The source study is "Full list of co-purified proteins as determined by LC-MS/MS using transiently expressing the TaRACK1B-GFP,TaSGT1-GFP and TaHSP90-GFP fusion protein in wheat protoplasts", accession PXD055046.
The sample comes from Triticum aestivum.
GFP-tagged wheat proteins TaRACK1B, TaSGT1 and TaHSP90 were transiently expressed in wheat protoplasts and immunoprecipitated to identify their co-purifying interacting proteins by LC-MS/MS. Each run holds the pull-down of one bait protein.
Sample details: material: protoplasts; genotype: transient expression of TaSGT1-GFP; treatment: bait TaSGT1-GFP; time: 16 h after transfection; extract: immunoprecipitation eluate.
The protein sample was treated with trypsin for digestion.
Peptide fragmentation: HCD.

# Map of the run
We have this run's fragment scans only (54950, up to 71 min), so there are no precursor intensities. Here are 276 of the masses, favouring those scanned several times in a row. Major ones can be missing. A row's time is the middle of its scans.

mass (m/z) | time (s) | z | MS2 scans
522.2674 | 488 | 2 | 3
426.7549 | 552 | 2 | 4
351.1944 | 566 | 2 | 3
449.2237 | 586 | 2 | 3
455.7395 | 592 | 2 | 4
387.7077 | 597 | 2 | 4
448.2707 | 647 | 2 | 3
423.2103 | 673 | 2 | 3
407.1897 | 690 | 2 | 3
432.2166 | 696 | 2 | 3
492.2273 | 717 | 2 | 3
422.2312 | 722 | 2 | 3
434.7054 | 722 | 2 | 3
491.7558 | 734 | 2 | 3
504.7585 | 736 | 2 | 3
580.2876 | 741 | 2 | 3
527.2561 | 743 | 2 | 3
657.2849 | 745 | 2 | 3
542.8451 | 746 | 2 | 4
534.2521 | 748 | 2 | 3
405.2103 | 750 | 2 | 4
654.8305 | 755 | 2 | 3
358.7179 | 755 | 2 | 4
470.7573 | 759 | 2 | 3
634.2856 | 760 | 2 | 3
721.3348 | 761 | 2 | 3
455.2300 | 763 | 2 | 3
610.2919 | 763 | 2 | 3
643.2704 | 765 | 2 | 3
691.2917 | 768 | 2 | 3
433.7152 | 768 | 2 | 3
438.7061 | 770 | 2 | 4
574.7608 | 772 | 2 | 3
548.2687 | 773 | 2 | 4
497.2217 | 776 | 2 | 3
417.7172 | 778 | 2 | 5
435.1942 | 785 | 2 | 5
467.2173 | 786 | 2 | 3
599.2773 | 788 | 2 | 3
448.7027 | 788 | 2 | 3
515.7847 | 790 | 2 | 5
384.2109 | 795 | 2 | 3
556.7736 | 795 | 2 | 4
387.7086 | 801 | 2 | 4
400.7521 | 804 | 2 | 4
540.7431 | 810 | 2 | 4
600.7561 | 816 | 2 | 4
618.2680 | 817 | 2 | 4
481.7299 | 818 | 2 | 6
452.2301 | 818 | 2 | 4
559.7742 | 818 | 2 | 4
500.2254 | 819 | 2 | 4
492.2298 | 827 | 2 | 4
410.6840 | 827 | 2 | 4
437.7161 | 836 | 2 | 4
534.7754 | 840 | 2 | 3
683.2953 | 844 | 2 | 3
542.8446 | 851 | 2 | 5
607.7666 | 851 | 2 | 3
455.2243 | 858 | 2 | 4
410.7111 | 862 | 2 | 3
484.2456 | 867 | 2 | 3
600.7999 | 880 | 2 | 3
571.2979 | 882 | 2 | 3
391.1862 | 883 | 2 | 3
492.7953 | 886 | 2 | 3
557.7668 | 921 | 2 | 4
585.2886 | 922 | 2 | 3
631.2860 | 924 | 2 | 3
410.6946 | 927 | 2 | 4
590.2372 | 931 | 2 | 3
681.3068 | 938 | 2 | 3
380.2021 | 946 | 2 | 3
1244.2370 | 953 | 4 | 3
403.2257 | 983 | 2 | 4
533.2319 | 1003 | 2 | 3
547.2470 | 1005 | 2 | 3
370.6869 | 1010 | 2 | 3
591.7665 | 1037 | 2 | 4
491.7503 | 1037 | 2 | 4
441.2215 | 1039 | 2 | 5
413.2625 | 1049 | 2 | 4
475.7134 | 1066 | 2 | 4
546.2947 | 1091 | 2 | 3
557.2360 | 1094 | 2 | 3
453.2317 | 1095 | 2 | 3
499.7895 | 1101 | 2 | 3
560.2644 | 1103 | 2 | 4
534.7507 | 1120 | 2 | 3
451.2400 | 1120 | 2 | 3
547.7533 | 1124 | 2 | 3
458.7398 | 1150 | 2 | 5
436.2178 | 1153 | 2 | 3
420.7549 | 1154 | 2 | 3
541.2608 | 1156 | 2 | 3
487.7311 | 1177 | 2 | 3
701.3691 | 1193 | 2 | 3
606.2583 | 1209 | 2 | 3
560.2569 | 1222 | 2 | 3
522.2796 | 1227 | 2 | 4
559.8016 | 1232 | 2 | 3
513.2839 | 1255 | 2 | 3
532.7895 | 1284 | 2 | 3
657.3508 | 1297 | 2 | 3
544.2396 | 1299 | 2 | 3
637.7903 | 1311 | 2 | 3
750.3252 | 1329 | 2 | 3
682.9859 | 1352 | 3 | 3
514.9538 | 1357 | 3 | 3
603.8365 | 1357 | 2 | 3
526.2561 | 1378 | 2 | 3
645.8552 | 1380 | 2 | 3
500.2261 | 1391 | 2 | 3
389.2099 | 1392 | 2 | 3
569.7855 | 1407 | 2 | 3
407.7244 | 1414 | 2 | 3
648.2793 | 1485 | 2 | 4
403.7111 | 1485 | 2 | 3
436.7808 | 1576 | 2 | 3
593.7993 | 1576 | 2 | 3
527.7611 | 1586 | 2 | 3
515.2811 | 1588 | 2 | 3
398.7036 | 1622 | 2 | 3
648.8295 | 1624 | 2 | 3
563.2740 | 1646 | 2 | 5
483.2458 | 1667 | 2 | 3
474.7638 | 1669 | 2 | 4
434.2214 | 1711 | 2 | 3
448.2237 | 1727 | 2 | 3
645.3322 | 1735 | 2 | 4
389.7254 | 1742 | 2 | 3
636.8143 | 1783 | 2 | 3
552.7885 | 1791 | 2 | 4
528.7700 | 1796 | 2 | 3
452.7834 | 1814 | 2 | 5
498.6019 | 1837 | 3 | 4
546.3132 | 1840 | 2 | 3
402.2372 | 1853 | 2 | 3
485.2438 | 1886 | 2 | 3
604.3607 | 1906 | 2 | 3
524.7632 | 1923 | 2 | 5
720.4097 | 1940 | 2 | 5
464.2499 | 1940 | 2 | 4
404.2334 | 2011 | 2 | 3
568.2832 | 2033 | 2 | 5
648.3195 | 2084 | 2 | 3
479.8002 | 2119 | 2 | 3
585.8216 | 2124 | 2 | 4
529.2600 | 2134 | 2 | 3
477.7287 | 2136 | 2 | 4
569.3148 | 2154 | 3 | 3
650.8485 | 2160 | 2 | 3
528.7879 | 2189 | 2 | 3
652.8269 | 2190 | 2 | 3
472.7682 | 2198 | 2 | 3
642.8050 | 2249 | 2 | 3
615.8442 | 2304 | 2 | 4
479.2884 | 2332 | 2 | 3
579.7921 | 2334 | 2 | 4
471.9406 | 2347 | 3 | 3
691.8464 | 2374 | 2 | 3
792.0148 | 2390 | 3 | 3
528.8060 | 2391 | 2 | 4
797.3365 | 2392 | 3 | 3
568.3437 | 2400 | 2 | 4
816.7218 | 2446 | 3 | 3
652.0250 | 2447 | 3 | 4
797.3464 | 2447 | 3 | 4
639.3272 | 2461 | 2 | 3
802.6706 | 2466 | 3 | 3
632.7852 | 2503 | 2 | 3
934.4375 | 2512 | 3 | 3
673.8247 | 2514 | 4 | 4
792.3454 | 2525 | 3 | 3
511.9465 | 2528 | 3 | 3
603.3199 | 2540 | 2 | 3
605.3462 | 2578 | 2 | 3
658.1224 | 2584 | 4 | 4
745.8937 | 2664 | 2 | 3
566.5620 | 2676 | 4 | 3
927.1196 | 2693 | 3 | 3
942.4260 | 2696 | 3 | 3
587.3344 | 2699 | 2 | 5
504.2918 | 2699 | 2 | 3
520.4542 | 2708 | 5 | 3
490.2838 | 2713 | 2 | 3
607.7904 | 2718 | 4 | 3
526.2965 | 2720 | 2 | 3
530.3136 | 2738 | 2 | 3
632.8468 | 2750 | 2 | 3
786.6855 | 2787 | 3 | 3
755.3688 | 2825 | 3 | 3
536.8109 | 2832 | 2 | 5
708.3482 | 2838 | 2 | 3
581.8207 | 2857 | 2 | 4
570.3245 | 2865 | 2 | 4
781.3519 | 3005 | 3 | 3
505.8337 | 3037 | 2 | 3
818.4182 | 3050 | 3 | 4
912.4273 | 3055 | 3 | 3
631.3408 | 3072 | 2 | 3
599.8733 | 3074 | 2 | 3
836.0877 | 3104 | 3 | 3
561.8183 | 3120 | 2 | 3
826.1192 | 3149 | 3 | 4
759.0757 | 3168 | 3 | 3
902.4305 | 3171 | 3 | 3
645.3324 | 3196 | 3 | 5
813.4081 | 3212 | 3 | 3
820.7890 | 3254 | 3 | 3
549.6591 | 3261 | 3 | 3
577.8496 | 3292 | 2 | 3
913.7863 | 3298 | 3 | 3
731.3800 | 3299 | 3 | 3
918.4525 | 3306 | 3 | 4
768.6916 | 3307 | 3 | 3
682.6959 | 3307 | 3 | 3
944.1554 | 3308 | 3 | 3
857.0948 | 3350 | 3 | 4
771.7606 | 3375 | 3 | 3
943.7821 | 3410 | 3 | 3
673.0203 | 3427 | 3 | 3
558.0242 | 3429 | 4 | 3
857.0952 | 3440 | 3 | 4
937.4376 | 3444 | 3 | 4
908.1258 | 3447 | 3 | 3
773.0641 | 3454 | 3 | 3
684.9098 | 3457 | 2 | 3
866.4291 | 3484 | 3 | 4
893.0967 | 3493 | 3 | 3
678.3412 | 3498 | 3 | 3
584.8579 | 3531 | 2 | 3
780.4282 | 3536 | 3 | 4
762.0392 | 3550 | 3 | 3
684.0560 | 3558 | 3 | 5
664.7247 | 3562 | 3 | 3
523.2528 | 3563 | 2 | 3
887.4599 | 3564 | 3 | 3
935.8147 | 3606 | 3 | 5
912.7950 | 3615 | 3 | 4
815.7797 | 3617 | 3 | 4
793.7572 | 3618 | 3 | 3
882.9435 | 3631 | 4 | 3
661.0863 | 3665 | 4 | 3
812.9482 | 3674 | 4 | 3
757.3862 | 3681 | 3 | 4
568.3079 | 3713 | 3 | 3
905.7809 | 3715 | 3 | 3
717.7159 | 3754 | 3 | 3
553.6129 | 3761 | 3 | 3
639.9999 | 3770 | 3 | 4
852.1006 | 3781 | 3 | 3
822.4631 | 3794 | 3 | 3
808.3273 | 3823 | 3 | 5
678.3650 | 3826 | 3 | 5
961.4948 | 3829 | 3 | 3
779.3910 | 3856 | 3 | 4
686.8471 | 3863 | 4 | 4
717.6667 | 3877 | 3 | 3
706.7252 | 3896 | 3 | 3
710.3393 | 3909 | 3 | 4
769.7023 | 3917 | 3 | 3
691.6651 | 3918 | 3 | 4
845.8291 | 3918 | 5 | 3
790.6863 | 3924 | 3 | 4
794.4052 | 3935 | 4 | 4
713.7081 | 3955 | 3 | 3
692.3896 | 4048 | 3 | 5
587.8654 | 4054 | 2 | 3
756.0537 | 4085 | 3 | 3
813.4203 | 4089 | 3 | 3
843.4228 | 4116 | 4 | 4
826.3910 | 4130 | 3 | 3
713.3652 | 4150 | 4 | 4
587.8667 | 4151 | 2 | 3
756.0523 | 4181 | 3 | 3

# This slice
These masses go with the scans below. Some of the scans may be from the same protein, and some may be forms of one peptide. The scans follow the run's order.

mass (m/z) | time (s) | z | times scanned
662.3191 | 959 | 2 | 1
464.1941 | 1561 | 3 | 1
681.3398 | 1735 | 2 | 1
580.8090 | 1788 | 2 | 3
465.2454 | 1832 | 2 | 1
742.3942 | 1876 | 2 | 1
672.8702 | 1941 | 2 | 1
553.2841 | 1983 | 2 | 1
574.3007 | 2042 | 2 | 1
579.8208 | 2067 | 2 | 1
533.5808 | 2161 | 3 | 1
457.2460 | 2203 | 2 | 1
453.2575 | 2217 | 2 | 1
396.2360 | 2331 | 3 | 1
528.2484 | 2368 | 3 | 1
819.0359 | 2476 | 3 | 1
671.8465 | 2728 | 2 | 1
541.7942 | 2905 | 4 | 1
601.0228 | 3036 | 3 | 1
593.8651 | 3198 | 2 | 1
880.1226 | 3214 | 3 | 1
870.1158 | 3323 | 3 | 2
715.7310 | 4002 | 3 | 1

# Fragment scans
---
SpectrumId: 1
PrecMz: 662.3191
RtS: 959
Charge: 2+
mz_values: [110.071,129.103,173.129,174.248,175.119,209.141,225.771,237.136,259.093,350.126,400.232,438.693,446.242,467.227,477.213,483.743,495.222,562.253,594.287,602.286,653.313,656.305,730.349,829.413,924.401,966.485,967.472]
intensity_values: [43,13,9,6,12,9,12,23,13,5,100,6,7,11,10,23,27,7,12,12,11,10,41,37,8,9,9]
Fragment annotation:
400.232,y_4
110.071,imm H
730.349,y_7
829.413,y_8
495.222,b_4
483.743,y_9(2+)
237.136,int. VH
259.093,b_2
175.119,y_1
594.287,b_5
602.286,y_6
467.227,a_4
653.313,prec-18(2+)
477.213,b_4-18
209.141,int. VH-28
966.485,y_9
924.401,b_8
First choice: EEVHVQSDPAGR, 99%
Protein: ARID domain-containing protein (CAMPLR22A2D_LOCUS2403, A0A7H4LGQ5)

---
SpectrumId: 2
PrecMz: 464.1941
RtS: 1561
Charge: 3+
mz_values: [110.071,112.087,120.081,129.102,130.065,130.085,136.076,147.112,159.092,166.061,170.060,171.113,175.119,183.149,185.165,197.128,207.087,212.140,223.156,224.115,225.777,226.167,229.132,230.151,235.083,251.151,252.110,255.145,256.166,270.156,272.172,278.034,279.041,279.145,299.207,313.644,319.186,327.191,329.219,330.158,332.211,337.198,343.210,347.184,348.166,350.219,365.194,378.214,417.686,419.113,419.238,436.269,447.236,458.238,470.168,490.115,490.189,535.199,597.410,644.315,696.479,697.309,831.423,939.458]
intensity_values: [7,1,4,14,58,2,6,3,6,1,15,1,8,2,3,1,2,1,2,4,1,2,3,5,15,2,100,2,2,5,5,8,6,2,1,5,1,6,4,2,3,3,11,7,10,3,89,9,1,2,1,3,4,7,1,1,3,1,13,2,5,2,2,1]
Fragment annotation: -
First choice: unidentified

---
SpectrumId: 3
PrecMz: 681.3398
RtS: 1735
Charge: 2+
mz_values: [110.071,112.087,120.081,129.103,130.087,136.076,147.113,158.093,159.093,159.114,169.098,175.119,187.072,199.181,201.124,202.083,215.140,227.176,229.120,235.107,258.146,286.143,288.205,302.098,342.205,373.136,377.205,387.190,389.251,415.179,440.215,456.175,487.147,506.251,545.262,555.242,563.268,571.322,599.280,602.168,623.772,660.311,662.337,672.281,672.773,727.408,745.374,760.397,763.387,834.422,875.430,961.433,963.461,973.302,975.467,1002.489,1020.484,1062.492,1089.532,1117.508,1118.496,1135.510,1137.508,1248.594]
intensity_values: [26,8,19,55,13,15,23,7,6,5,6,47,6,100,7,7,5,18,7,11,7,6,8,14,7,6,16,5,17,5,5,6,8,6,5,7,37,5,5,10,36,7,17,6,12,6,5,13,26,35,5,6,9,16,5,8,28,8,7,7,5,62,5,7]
Fragment annotation:
199.181,a_2
1135.510,y_11
129.103,y_1-18
563.268,y_5
834.422,y_8
1020.484,y_10
763.387,y_7
147.113,y_1
227.176,b_2
662.337,y_6
377.205,y_3
302.098,int. DGE
130.087,y_1-17
963.461,y_9
1002.489,y_10-18
201.124,int. TV
229.120,int. LD
1248.594,y_12
1117.508,y_11-18
342.205,b_3
258.146,y_2-18
373.136,int. DGEA
286.143,int. LDG
506.251,y_4
187.072,int. GE
745.374,y_7-18
545.262,y_5-18
1118.496,y_11-17
387.190,int. TVGE
First choice: LLDGEATVGETEK, 99%
Protein: Coatomer subunit gamma (LOC123121694, A0A1D5SRA5)

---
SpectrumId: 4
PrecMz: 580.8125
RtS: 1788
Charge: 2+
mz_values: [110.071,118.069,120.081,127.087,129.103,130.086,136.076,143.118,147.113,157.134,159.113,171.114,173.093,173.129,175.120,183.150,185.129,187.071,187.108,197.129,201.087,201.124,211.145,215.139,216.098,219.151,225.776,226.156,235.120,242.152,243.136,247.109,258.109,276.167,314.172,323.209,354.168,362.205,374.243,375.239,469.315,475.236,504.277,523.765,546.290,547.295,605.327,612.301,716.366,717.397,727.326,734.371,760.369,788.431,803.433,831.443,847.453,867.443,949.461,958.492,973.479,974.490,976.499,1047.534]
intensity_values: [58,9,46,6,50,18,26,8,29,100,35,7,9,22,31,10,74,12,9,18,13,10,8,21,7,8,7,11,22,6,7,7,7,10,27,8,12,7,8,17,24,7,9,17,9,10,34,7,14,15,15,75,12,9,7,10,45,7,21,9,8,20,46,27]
Fragment annotation:
157.134,a_2
734.371,y_6
185.129,b_2
976.499,y_8
847.453,y_7
605.327,y_5
175.120,y_1
314.172,b_3
1047.534,y_9
173.129,int. VT-28
215.139,int. EI-28
375.239,y_3
716.366,y_6-18
201.087,int. AE
201.124,int. VT
276.167,y_2
173.093,int. AE-28
504.277,y_4
958.492,y_8-18
243.136,int. EI
867.443,b_8-18
First choice: LAEIETEVTR, 99%
Protein: Hemimethylated DNA-binding domain-containing protein (LOC123070880, A0A9R1JV80)

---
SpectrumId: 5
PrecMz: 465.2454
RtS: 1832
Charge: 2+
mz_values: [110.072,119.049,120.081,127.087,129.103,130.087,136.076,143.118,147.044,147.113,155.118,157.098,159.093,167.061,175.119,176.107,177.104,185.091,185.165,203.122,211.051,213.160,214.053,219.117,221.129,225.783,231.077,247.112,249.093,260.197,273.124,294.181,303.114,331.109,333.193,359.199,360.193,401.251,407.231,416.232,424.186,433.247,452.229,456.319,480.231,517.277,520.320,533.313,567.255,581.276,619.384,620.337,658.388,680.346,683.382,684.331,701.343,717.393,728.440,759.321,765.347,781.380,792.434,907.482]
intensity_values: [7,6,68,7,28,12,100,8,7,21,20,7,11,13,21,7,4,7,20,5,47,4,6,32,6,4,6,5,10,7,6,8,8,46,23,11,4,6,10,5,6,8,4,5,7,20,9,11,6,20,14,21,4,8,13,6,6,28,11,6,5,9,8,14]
Fragment annotation:
136.076,imm Y
219.117,a_2
129.103,y_1-18
147.113,y_1
619.384,y_5-64
683.382,y_5
130.087,y_1-17
407.231,y_3
520.320,y_4
433.247,prec-64(2+)
260.197,y_2
247.112,b_2
456.319,y_4-64
First choice: M[Oxidation]VYLM[Oxidation]IK, 99%
Protein: Coatomer subunit gamma (LOC123121694, A0A1D5SRA5)

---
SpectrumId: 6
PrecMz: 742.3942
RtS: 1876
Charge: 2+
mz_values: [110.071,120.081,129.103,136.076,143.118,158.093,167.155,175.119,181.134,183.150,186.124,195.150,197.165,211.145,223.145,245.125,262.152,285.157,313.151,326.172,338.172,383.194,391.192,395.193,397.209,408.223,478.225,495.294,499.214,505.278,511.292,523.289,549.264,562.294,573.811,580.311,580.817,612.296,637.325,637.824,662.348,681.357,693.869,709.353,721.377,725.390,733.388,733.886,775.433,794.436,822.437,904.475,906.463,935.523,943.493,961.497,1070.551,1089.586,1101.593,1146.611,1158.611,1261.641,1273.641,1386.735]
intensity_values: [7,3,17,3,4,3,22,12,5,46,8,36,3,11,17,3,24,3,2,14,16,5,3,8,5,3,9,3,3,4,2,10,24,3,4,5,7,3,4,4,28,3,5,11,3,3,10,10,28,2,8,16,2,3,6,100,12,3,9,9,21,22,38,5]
Fragment annotation:
961.497,y_9
662.348,y_6
775.433,y_7
262.152,y_2
549.264,y_5
904.475,y_8
175.119,y_1
709.353,b_7
733.886,prec-17(2+)
733.388,prec-18(2+)
523.289,b_5
822.437,b_8
943.493,y_9-18
580.311,b_6
505.278,b_5-18
495.294,a_5
935.523,b_9
245.125,y_2-17
158.093,y_1-17
562.294,b_6-18
681.357,a_7
First choice: [Gln->pyro-Glu]-QANLIGELLEASSR, 98%
Protein: ABC transporter domain-containing protein (CAMPLR22A2D_LOCUS1142, A0A7H4LD56)

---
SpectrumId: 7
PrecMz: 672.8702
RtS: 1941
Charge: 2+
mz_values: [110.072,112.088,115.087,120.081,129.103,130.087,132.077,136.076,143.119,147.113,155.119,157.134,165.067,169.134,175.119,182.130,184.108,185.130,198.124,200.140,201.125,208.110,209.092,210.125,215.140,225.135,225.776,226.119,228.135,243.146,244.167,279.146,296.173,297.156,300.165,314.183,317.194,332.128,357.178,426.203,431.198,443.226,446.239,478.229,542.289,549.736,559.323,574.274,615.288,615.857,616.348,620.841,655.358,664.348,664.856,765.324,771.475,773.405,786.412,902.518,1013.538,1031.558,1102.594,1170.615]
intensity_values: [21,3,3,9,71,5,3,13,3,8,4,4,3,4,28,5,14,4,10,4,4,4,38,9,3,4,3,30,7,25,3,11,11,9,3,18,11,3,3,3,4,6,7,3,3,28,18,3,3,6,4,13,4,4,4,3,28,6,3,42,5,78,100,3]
Fragment annotation:
1102.594,y_10
1031.558,y_9
902.518,y_8
226.119,b_2-17
771.475,y_7
175.119,y_1
243.146,b_2
314.183,b_3
559.323,y_5
296.173,b_3-18
317.194,y_3
297.156,b_3-17
446.239,y_4
443.226,b_4
1013.538,y_9-18
431.198,int. AEMV
225.135,b_2-18
200.140,int. KA
332.128,int. AEM
542.289,y_5-17
786.412,b_7
426.203,b_4-17
300.165,y_3-17
112.088,imm R-17
1170.615,b_11
First choice: NKAEMVILEAAR, 99%
Protein: Coatomer subunit gamma (LOC123121694, A0A1D5SRA5)

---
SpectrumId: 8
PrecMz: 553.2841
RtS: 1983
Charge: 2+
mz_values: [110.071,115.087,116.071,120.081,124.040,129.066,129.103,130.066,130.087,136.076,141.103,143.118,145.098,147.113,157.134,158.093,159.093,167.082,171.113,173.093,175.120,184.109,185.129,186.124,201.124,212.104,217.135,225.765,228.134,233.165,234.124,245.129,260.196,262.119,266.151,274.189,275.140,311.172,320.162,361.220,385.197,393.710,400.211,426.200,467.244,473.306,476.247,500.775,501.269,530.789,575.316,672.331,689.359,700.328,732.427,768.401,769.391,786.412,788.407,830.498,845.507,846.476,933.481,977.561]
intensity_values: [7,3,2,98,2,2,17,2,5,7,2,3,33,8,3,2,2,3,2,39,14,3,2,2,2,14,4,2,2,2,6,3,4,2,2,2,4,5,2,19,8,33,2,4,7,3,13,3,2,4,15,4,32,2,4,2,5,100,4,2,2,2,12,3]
Fragment annotation:
786.412,y_7
120.081,imm F
173.093,b_2
145.098,a_2
393.710,y_7(2+)
689.359,y_6
361.220,y_3
575.316,y_5
212.104,int. PN
175.120,y_1
476.247,y_4
933.481,y_8
385.197,y_7-17(2+)
467.244,y_8(2+)
311.172,int. PNV
769.391,y_7-17
426.200,int. PNVD
217.135,int. FP-28
672.331,y_6-17
184.109,int. PN-28
245.129,int. FP
320.162,b_3
274.189,y_2
768.401,y_7-18
158.093,y_1-17
First choice: TAFPNVDSVR, 99%
Protein: Peroxidase (CFC21_091210, A0A9R1MST0)

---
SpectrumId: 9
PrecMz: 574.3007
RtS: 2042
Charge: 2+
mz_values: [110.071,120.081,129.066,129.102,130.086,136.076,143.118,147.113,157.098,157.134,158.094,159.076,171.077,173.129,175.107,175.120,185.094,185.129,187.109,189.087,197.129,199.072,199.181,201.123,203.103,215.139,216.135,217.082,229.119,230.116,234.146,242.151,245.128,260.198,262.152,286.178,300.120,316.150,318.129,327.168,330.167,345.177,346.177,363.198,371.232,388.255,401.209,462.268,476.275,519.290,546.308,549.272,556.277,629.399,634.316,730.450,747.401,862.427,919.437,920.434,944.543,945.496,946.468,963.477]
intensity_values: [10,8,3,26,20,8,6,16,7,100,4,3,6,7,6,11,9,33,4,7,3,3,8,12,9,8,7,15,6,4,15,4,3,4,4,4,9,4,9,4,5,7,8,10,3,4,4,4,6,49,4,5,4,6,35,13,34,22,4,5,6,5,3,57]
Fragment annotation:
157.134,a_2
963.477,y_9
519.290,y_5
634.316,y_6
747.401,y_7
185.129,b_2
129.102,int. GV-28
862.427,y_8
217.082,int. TD
201.123,int. VT
175.120,y_1
363.198,y_3
215.139,int. IT
173.129,int. VT-28
345.177,int. GVTS
189.087,int. TS
157.098,int. GV
229.119,int. DL
171.077,int. TS-18
330.167,int. ITD
286.178,b_3
158.094,y_1-17
262.152,y_2
462.268,y_4
199.072,int. TD-18
197.129,int. IT-18
245.128,y_2-17
First choice: AITDLN[Deamidated]GVTSR, 99%
Protein: Coatomer subunit gamma (LOC123121694, A0A1D5SRA5)

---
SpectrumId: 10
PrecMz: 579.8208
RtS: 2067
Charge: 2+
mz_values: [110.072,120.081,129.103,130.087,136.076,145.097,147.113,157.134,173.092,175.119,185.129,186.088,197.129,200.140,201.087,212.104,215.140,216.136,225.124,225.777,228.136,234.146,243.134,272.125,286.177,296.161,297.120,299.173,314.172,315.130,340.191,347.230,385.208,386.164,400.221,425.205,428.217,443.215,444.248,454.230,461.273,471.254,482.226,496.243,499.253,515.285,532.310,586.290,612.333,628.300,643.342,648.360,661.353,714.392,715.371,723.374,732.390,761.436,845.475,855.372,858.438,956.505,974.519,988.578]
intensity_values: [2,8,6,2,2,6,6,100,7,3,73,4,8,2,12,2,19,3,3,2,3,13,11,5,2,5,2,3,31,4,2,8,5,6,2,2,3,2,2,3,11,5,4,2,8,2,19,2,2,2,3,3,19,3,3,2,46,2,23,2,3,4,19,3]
Fragment annotation:
157.134,a_2
185.129,b_2
732.390,y_7
314.172,b_3
845.475,y_8
661.353,y_6
215.140,int. LE-28
532.310,y_5
974.519,y_9
234.146,y_2
201.087,int. AE
461.273,y_4
243.134,int. LE
347.230,y_3
173.092,int. AE-28
147.113,y_1
129.103,y_1-18
272.125,int. AEA
296.161,b_3-18
385.208,int. IAEA
186.088,int. AN
315.130,int. EAN
956.505,y_9-18
228.136,int. NL
715.371,y_7-17
643.342,y_6-18
216.136,y_2-18
299.173,int. ANL
225.124,int. LE-18
428.217,int. EANL
297.120,int. EAN-18
286.177,a_3
444.248,y_4-17
515.285,y_5-17
200.140,int. NL-28
130.087,y_1-17
443.215,int. EIAE
First choice: ALEIAEANLSK, 98%
Protein: H(+)-transporting two-sector ATPase (CFC21_011086, A0A9R1DM56)

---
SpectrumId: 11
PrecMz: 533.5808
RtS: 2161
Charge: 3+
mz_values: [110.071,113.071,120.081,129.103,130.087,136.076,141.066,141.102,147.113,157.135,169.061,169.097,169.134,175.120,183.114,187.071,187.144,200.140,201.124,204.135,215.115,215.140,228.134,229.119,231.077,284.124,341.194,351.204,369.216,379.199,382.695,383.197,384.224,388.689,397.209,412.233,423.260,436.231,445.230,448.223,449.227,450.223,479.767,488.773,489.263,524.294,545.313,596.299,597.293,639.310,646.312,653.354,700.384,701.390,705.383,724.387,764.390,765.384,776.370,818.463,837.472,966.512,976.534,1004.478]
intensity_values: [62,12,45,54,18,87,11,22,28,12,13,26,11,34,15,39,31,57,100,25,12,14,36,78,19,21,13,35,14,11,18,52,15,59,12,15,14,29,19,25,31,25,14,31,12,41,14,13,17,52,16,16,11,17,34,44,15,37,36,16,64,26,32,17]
Fragment annotation:
136.076,imm Y
110.071,imm H
388.689,y_6(2+)
639.310,y_5
776.370,y_6
175.120,y_1
436.231,y_7-18(2+)
448.223,int. GYNI
445.230,y_7(2+)
1004.478,y_8
141.066,b_2-64
First choice: M[Oxidation]GYNIDIHDYSVR, 90%
Protein: Translation initiation factor IF-3 (LOC123145886, A0A3B6QM15)

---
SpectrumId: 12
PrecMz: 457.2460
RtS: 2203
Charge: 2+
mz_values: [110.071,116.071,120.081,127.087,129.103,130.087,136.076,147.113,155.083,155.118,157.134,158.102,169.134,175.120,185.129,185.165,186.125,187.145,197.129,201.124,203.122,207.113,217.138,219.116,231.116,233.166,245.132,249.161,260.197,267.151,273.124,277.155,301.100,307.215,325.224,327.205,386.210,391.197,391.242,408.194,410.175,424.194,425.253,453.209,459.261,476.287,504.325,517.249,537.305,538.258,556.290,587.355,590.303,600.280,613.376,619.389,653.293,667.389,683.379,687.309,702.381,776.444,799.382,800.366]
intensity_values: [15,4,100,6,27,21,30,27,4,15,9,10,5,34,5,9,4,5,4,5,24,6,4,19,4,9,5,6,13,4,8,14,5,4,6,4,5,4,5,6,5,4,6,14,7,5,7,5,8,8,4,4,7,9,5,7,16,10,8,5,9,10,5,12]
Against scan 5, the neutral mass is about 16.00 Da lighter. Shared peaks include that scan's y_1 and y_2. Shifted by that mass: that scan's y_3 to 391.242, y_4 to 504.325, y_5 to 667.389.
Fragment annotation:
136.076,imm Y
129.103,y_1-18
147.113,y_1
130.087,y_1-17
219.116,a_2
260.197,y_2
667.389,y_5
459.261,b_4-64
590.303,b_5-64
504.325,y_4
425.253,prec-64(2+)
408.194,int. YLM
391.242,y_3
410.175,b_3
First choice: M[Oxidation]VYLMIK, 99%
Protein: Coatomer subunit gamma (LOC123121694, A0A1D5SRA5)
Likely co-fragmented peptide: KPVPDFSFYDR, 3+, precursor 457.56. Ions: y_1 175.120, b_3 325.224, y_3 453.209, b_5 537.305, y_4 600.280, y_5 687.309

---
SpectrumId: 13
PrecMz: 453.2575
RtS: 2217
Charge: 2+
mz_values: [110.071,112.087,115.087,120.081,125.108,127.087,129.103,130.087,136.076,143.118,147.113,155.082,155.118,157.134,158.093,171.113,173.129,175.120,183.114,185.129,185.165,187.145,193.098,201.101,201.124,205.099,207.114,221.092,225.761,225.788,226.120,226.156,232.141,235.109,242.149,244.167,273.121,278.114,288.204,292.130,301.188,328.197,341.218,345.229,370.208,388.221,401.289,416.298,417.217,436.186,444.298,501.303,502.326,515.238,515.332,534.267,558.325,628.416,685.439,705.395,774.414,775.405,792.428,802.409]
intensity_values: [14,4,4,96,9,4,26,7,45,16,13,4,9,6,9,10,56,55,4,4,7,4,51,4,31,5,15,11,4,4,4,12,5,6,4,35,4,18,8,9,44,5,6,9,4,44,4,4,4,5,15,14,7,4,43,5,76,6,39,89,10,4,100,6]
Fragment annotation:
792.428,y_8
120.081,imm F
705.395,y_7
558.325,y_6
173.129,a_2
301.188,y_3
388.221,y_4
244.167,y_2
201.124,b_2
129.103,y_1-18
143.118,int. GI-28
207.114,int. SF-28
501.303,y_5
147.113,y_1
226.156,y_2-18
774.414,y_8-18
171.113,int. GI
292.130,int. SFG
130.087,y_1-17
235.109,int. SF
205.099,int. FG
155.082,int. GP
370.208,y_4-18
183.114,b_2-18
242.149,y_5-18(2+)
775.405,y_8-17
127.087,int. GP-28
First choice: LSFGISGPK, 65%; or LSFGLSGPK, 30%
The I/L forms fit the peaks equally well.
Protein: Coatomer subunit gamma (LOC123121694, A0A1D5SRA5)

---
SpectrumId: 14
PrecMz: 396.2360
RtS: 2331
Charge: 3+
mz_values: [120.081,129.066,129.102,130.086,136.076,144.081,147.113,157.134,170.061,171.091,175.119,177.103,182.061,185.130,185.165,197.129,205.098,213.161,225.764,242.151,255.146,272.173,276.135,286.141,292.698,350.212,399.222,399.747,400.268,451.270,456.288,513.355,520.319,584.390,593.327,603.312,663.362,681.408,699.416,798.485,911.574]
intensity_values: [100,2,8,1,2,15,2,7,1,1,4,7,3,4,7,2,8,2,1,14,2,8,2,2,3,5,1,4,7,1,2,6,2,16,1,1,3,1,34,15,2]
Fragment annotation:
120.081,imm F
699.416,y_6
584.390,y_5
798.485,y_7
242.151,int. GAL
205.098,b_2
272.173,y_2
185.165,int. LV-28
177.103,a_2
400.268,y_3
157.134,int. AL-28
513.355,y_4
350.212,y_6(2+)
399.747,y_7(2+)
175.119,y_1
185.130,int. AL
292.698,y_5(2+)
129.066,int. GA
520.319,y_10(2+)
276.135,b_3
213.161,int. LV
911.574,y_8
255.146,y_2-17
456.288,y_8(2+)
286.141,int. VDA
603.312,b_6
399.222,int. ALVD
681.408,y_6-18
First choice: FGALVDALKPR, 99%
Protein: Coatomer subunit gamma (LOC123121694, A0A1D5SRA5)

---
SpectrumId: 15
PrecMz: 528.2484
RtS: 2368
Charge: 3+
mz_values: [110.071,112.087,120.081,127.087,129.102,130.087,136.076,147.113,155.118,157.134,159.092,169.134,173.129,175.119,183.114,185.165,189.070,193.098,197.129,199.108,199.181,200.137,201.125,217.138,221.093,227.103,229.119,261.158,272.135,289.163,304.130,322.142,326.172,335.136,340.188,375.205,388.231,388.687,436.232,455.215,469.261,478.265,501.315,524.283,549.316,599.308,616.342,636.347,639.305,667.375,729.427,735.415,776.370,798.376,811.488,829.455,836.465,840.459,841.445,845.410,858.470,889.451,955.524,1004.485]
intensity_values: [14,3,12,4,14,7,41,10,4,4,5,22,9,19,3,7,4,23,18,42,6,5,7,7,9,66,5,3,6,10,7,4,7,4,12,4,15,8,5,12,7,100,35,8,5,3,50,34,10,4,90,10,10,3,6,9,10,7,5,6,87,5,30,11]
Relative to scan 11, this peptide measures about 16.00 Da lighter. Shared peaks include scan 11's y_1, y_5, y_6, y_6(2+) and y_8.
Fragment annotation:
136.076,imm Y
175.119,y_1
110.071,imm H
1004.485,y_8
776.370,y_6
639.305,y_5
524.283,y_4
388.687,y_6(2+)
889.451,y_7
436.232,y_7-18(2+)
189.070,b_2
112.087,imm R-17
First choice: MGYNIDIHDYSVR, 90%
Protein: Translation initiation factor IF-3 (LOC123145886, A0A3B6QM15)
Likely co-fragmented peptide: VPELDLVNR, 2+, precursor 527.80. Ions: b_2 197.129, y_2 289.163, b_3 326.172, y_3 388.231, y_4 501.315, y_5 616.342, y_6 729.427, y_7 858.470, y_8 955.524

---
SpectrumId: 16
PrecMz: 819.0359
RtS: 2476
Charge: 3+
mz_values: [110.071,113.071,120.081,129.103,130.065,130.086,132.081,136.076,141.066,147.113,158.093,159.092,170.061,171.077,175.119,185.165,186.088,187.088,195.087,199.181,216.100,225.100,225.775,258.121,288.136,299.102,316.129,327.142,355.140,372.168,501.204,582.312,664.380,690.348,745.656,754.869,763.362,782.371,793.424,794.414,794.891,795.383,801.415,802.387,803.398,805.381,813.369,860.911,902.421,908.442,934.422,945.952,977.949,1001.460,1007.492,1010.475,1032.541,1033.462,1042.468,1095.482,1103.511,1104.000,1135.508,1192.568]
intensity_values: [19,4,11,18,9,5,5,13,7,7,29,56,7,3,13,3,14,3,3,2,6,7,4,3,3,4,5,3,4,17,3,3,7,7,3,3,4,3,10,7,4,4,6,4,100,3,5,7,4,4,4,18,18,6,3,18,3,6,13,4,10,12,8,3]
Fragment annotation:
803.398,y_14(2+)
159.092,imm W
158.093,a_2
945.952,y_17-64(2+)
977.949,y_17(2+)
372.168,b_3
186.088,b_2
175.119,y_1
136.076,imm Y
1042.468,y_18(2+)
793.424,y_7
1103.511,y_19-64(2+)
1135.508,y_19(2+)
860.911,y_15(2+)
690.348,y_12(2+)
664.380,y_6
1033.462,y_18-18(2+)
316.129,int. WE
908.442,y_8
934.422,y_16(2+)
355.140,b_3-17
794.891,y_14-17(2+)
501.204,b_4
582.312,y_10(2+)
288.136,int. WE-28
754.869,y_13(2+)
First choice: NAWESM[Oxidation]DPESERVDEYGLGVR, 99%
Protein: Coatomer subunit gamma (LOC123121694, A0A1D5SRA5)

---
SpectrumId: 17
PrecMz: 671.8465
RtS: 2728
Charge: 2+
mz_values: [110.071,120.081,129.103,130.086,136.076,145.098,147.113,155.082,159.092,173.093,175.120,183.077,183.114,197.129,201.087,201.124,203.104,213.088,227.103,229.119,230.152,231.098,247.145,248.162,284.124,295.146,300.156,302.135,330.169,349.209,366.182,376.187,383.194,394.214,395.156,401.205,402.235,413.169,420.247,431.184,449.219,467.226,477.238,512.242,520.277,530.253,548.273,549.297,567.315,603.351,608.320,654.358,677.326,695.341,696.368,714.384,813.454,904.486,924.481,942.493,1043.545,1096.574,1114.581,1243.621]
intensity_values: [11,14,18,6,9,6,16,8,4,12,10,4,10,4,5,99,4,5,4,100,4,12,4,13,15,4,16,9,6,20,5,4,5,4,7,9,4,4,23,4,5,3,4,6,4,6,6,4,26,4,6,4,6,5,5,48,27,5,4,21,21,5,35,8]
Fragment annotation:
229.119,b_2
201.124,a_2
714.384,y_6
1114.581,y_10
813.454,y_7
567.315,y_5
420.247,y_4
1043.545,y_9
942.493,y_8
349.209,y_3
129.103,y_1-18
147.113,y_1
300.156,b_3
284.124,int. EAT-18
120.081,imm F
248.162,y_2
173.093,int. AT
231.098,int. TE
302.135,int. EAT
401.205,b_4
1243.621,y_11
155.082,int. AT-18
330.169,int. TEV
130.086,y_1-17
512.242,b_5-18
530.253,b_5
145.098,int. AT-28
366.182,int. FFA
201.087,int. EA
1096.574,y_10-18
383.194,b_4-18
213.088,int. TE-18
696.368,y_6-18
203.104,int. TT
295.146,int. FF
477.238,int. TEVF
924.481,y_8-18
247.145,int. VF
394.214,int. VFF
183.077,int. EA-18
376.187,int. EVF
402.235,y_4-18
230.152,y_2-18
First choice: VEATEVFFATTK, 99%
Protein: Coatomer subunit gamma (LOC123121694, A0A1D5SRA5)

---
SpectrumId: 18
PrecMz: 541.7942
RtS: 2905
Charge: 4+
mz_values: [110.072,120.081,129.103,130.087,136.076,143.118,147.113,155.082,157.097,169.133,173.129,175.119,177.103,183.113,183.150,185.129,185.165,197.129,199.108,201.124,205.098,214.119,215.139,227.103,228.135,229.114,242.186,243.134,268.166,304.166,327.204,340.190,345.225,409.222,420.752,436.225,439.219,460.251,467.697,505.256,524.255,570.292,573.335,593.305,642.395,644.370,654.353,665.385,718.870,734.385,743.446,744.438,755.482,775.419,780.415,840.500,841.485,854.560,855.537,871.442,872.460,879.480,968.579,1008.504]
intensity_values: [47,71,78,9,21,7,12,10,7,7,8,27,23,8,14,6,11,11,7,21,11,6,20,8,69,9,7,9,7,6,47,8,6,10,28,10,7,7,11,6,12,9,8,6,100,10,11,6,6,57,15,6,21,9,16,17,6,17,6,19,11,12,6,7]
Fragment annotation:
120.081,imm F
734.385,y_6
110.072,imm H
175.119,y_1
136.076,imm Y
871.442,y_7
524.255,y_4
654.353,y_11(2+)
409.222,y_3
436.225,y_7(2+)
775.419,y_13(2+)
340.190,int. PEL
1008.504,y_8
242.186,b_2
718.870,y_12(2+)
First choice: LKFPELESLVHHPIDYAR, 99%
Protein: Nop domain-containing protein (LOC123144048, A0A3B5Z378)

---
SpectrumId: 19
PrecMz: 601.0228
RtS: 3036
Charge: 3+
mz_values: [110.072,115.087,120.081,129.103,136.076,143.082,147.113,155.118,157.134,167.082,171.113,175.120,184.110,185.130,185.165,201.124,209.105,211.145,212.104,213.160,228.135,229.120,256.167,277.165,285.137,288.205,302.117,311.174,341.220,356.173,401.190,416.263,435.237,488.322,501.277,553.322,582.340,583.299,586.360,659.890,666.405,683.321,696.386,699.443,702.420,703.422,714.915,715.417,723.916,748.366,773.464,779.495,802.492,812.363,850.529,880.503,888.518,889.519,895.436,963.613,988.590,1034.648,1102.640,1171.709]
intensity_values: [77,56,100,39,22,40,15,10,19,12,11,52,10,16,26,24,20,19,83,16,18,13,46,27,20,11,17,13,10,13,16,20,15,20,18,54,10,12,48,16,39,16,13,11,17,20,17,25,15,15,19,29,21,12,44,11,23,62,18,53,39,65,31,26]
Fragment annotation:
120.081,imm F
110.072,imm H
1034.648,y_9
115.087,a_2
553.322,y_4
963.613,y_8
175.120,y_1
586.360,y_10(2+)
256.167,b_3
850.529,y_7
143.082,b_2
666.405,y_5
779.495,y_6
277.165,y_4(2+)
1171.709,y_10
185.165,int. LV-28
715.417,y_12-17(2+)
416.263,y_3
209.105,int. HA
285.137,int. FH
157.134,int. AL-28
773.464,y_13(2+)
228.135,int. VQ
185.130,int. AL
213.160,int. LV
659.890,y_11(2+)
723.916,y_12(2+)
356.173,int. FHA
288.205,y_2
341.220,int. LVQ
First choice: AALVQFHALALLHQIR, 99%
Protein: Coatomer subunit gamma (LOC123121694, A0A1D5SRA5)

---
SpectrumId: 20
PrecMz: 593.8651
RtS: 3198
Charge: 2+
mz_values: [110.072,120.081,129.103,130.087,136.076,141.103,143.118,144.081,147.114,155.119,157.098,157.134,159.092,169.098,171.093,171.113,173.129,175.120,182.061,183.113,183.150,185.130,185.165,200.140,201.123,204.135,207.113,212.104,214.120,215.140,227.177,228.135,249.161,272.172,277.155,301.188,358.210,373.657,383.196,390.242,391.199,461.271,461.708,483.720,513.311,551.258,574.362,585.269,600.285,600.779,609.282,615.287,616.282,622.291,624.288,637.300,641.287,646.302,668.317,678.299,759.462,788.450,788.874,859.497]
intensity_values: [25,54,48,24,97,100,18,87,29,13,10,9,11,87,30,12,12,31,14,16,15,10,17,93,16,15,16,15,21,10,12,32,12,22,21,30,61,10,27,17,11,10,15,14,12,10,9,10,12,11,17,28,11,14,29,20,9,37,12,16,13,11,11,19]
Fragment annotation:
136.076,imm Y
200.140,a_2
358.210,y_3
129.103,y_1-18
228.135,b_2
147.114,y_1
130.087,y_1-17
391.199,b_3
First choice: NIYLILVPNK, 90%
Protein: Translation initiation factor IF-3 (LOC123145886, A0A3B6QM15)

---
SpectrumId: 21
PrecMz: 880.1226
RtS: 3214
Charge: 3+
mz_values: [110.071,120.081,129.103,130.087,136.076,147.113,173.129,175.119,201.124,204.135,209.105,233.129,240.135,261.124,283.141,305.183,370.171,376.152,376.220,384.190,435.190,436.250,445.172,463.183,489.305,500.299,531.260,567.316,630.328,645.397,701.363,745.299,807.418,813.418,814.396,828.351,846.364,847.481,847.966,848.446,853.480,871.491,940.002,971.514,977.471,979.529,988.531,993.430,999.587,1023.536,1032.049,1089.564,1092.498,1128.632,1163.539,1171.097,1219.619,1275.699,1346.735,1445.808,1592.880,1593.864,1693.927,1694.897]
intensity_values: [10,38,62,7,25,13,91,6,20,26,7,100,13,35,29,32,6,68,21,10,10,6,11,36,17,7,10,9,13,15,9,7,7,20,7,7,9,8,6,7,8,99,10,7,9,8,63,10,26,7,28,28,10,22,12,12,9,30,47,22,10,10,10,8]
Fragment annotation:
233.129,int. PY-28
871.491,y_9
173.129,a_2
376.152,int. PYD
988.531,y_19(2+)
129.103,y_1-18
1346.735,y_13
120.081,imm F
463.183,int. PYDS
261.124,int. PY
305.183,y_3
1275.699,y_12
283.141,int. PGQ
1089.564,y_21(2+)
1032.049,y_20(2+)
999.587,y_10
204.135,y_2
136.076,imm Y
1445.808,y_14
1128.632,y_11
376.220,y_4
813.418,y_23(3+)
201.124,b_2
489.305,y_5
645.397,y_7
147.113,y_1
630.328,int. PGQTFV
1171.097,y_22(2+)
531.260,int. PGQTF
1592.880,y_15
384.190,int. PGQT
1693.927,y_16
940.002,y_18(2+)
1219.619,y_23(2+)
567.316,int. PEGVLA
979.529,y_19-18(2+)
853.480,y_9-18
130.087,y_1-17
1023.536,y_20-17(2+)
500.299,y_10(2+)
370.171,int. SPGQ
436.250,y_9(2+)
First choice: SLPYDSPGQTFVAFEKPEGVLATGK, 99%
Protein: Coatomer subunit gamma (LOC123121694, A0A1D5SRA5)

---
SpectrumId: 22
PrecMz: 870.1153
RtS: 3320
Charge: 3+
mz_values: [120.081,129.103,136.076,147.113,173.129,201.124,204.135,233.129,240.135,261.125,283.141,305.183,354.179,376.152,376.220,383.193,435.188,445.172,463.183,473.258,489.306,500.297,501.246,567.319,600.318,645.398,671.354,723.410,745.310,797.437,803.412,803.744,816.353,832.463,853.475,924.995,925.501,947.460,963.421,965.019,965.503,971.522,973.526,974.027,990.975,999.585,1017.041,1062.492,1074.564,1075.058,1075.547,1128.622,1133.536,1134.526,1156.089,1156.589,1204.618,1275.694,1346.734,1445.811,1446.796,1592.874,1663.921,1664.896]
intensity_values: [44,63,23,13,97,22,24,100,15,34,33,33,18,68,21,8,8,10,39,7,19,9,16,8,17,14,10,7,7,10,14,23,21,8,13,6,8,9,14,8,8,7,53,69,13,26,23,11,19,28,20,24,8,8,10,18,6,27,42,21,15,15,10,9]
Fragment annotation:
233.129,int. PY-28
173.129,a_2
974.027,y_19(2+) 13C
376.152,int. PYD
129.103,y_1-18
973.526,y_19(2+)
120.081,imm F
1346.734,y_13
463.183,int. PYDS
261.125,int. PY
283.141,int. PGQ
305.183,y_3
1075.058,y_21(2+) 13C
1275.694,y_12
999.585,y_10
204.135,y_2
1128.622,y_11
803.744,y_23(3+) 13C
136.076,imm Y
1017.041,y_20(2+)
201.124,b_2
376.220,y_4
1445.811,y_14
489.306,y_5
1074.564,y_21(2+)
354.179,int. PGQA
1156.589,y_22(2+) 13C
600.318,int. PGQAFV
501.246,int. PGQAF
1592.874,y_15
645.398,y_7
803.412,y_23(3+)
147.113,y_1
853.475,y_9-18
1156.089,y_22(2+)
1663.921,y_16
500.297,y_10(2+)
925.501,y_18(2+) 13C
832.463,y_16(2+)
965.019,y_19-17(2+)
567.319,int. PEGVLA
383.193,int. PEGV
723.410,y_14(2+)
924.995,y_18(2+)
1204.618,y_23(2+)
First choice: SLPYDSPGQAFVAFEKPEGVLATGK, 99%
Protein: a variant or close relative of Coatomer subunit gamma (LOC123121694, A0A1D5SRA5)

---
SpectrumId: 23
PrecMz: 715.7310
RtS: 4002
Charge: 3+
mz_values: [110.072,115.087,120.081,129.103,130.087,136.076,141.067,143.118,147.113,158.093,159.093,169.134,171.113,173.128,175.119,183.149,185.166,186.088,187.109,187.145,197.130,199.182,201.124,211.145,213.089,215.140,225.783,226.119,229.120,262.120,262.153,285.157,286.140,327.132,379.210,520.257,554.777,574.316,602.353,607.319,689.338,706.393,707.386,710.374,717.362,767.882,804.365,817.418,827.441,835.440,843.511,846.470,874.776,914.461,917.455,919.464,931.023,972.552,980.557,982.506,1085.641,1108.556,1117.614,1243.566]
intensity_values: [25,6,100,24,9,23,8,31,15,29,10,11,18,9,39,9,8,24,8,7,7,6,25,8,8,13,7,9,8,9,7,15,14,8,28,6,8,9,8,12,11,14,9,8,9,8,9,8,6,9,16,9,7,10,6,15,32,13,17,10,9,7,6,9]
Fragment annotation:
120.081,imm F
175.119,y_1
931.023,y_17(2+)
158.093,a_2
379.210,y_3
186.088,b_2
980.557,y_18(2+)
285.157,b_3
706.393,y_6
607.319,y_5
982.506,y_8
835.440,y_7
817.418,y_7-18
First choice: NAVGLVRPVSVAFEVIDGFR, 90%
Protein: Uncharacterized protein (LOC123121517, A0A3B6MS37)
Likely co-fragmented peptide: GLDIPDVAHVINFDLPNDIDDYVHR, 4+, precursor 716.35. Ions: b_2 171.113, b_3 286.140, y_4 574.316, y_5 689.338, b_7 710.374, y_6 804.365, y_7 917.455, y_10 1243.566

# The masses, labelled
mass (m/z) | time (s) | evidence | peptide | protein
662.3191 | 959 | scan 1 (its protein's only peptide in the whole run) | EEVHVQSDPAGR | ARID domain-containing protein (A0A7H4LGQ5) (rests on one peptide)
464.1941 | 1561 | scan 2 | unassigned | -
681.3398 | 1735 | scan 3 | LLDGEATVGETEK | Coatomer subunit gamma (A0A1D5SRA5)
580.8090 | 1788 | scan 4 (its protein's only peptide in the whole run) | LAEIETEVTR | Hemimethylated DNA-binding domain-containing protein (A0A9R1JV80) (rests on one peptide)
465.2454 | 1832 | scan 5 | M[Oxidation]VYLM[Oxidation]IK | Coatomer subunit gamma (A0A1D5SRA5)
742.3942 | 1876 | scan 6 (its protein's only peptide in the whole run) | [Gln->pyro-Glu]-QANLIGELLEASSR | ABC transporter domain-containing protein (A0A7H4LD56) (rests on one peptide)
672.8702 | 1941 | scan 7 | NKAEMVILEAAR | Coatomer subunit gamma (A0A1D5SRA5)
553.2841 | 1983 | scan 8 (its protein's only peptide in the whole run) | TAFPNVDSVR | Peroxidase (A0A9R1MST0) (rests on one peptide)
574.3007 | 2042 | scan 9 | AITDLN[Deamidated]GVTSR | Coatomer subunit gamma (A0A1D5SRA5)
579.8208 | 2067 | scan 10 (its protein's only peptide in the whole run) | ALEIAEANLSK | H(+)-transporting two-sector ATPase (A0A9R1DM56) (rests on one peptide)
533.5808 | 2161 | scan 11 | M[Oxidation]GYNIDIHDYSVR | Translation initiation factor IF-3 (A0A3B6QM15)
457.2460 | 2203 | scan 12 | M[Oxidation]VYLMIK | Coatomer subunit gamma (A0A1D5SRA5)
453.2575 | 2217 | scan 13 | LSFGISGPK (I or L uncertain) | Coatomer subunit gamma (A0A1D5SRA5)
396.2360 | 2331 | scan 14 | FGALVDALKPR | Coatomer subunit gamma (A0A1D5SRA5)
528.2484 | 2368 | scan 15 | MGYNIDIHDYSVR | Translation initiation factor IF-3 (A0A3B6QM15)
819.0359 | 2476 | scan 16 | NAWESM[Oxidation]DPESERVDEYGLGVR | Coatomer subunit gamma (A0A1D5SRA5)
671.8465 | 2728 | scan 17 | VEATEVFFATTK | Coatomer subunit gamma (A0A1D5SRA5)
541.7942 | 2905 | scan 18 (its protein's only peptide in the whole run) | LKFPELESLVHHPIDYAR | Nop domain-containing protein (A0A3B5Z378) (rests on one peptide)
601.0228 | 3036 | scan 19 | AALVQFHALALLHQIR | Coatomer subunit gamma (A0A1D5SRA5)
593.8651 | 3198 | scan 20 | NIYLILVPNK | Translation initiation factor IF-3 (A0A3B6QM15)
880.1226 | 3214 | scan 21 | SLPYDSPGQTFVAFEKPEGVLATGK | Coatomer subunit gamma (A0A1D5SRA5)
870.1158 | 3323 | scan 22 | SLPYDSPGQAFVAFEKPEGVLATGK | a variant or close relative of Coatomer subunit gamma (A0A1D5SRA5)
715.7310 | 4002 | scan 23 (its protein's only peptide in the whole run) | NAVGLVRPVSVAFEVIDGFR | Uncharacterized protein (A0A3B6MS37) (rests on one peptide)

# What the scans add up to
- Scans 3, 5, 7, 9, 12, 13, 14, 16, 17, 19, 21 and 22: 11 peptides of Coatomer subunit gamma (LOC123121694, A0A1D5SRA5) or of its close relatives.
- Scans 11, 15 and 20: 2 peptides of Translation initiation factor IF-3 (LOC123145886, A0A3B6QM15). These scans cover residues 174-186 and 243-252 of its 333 residues.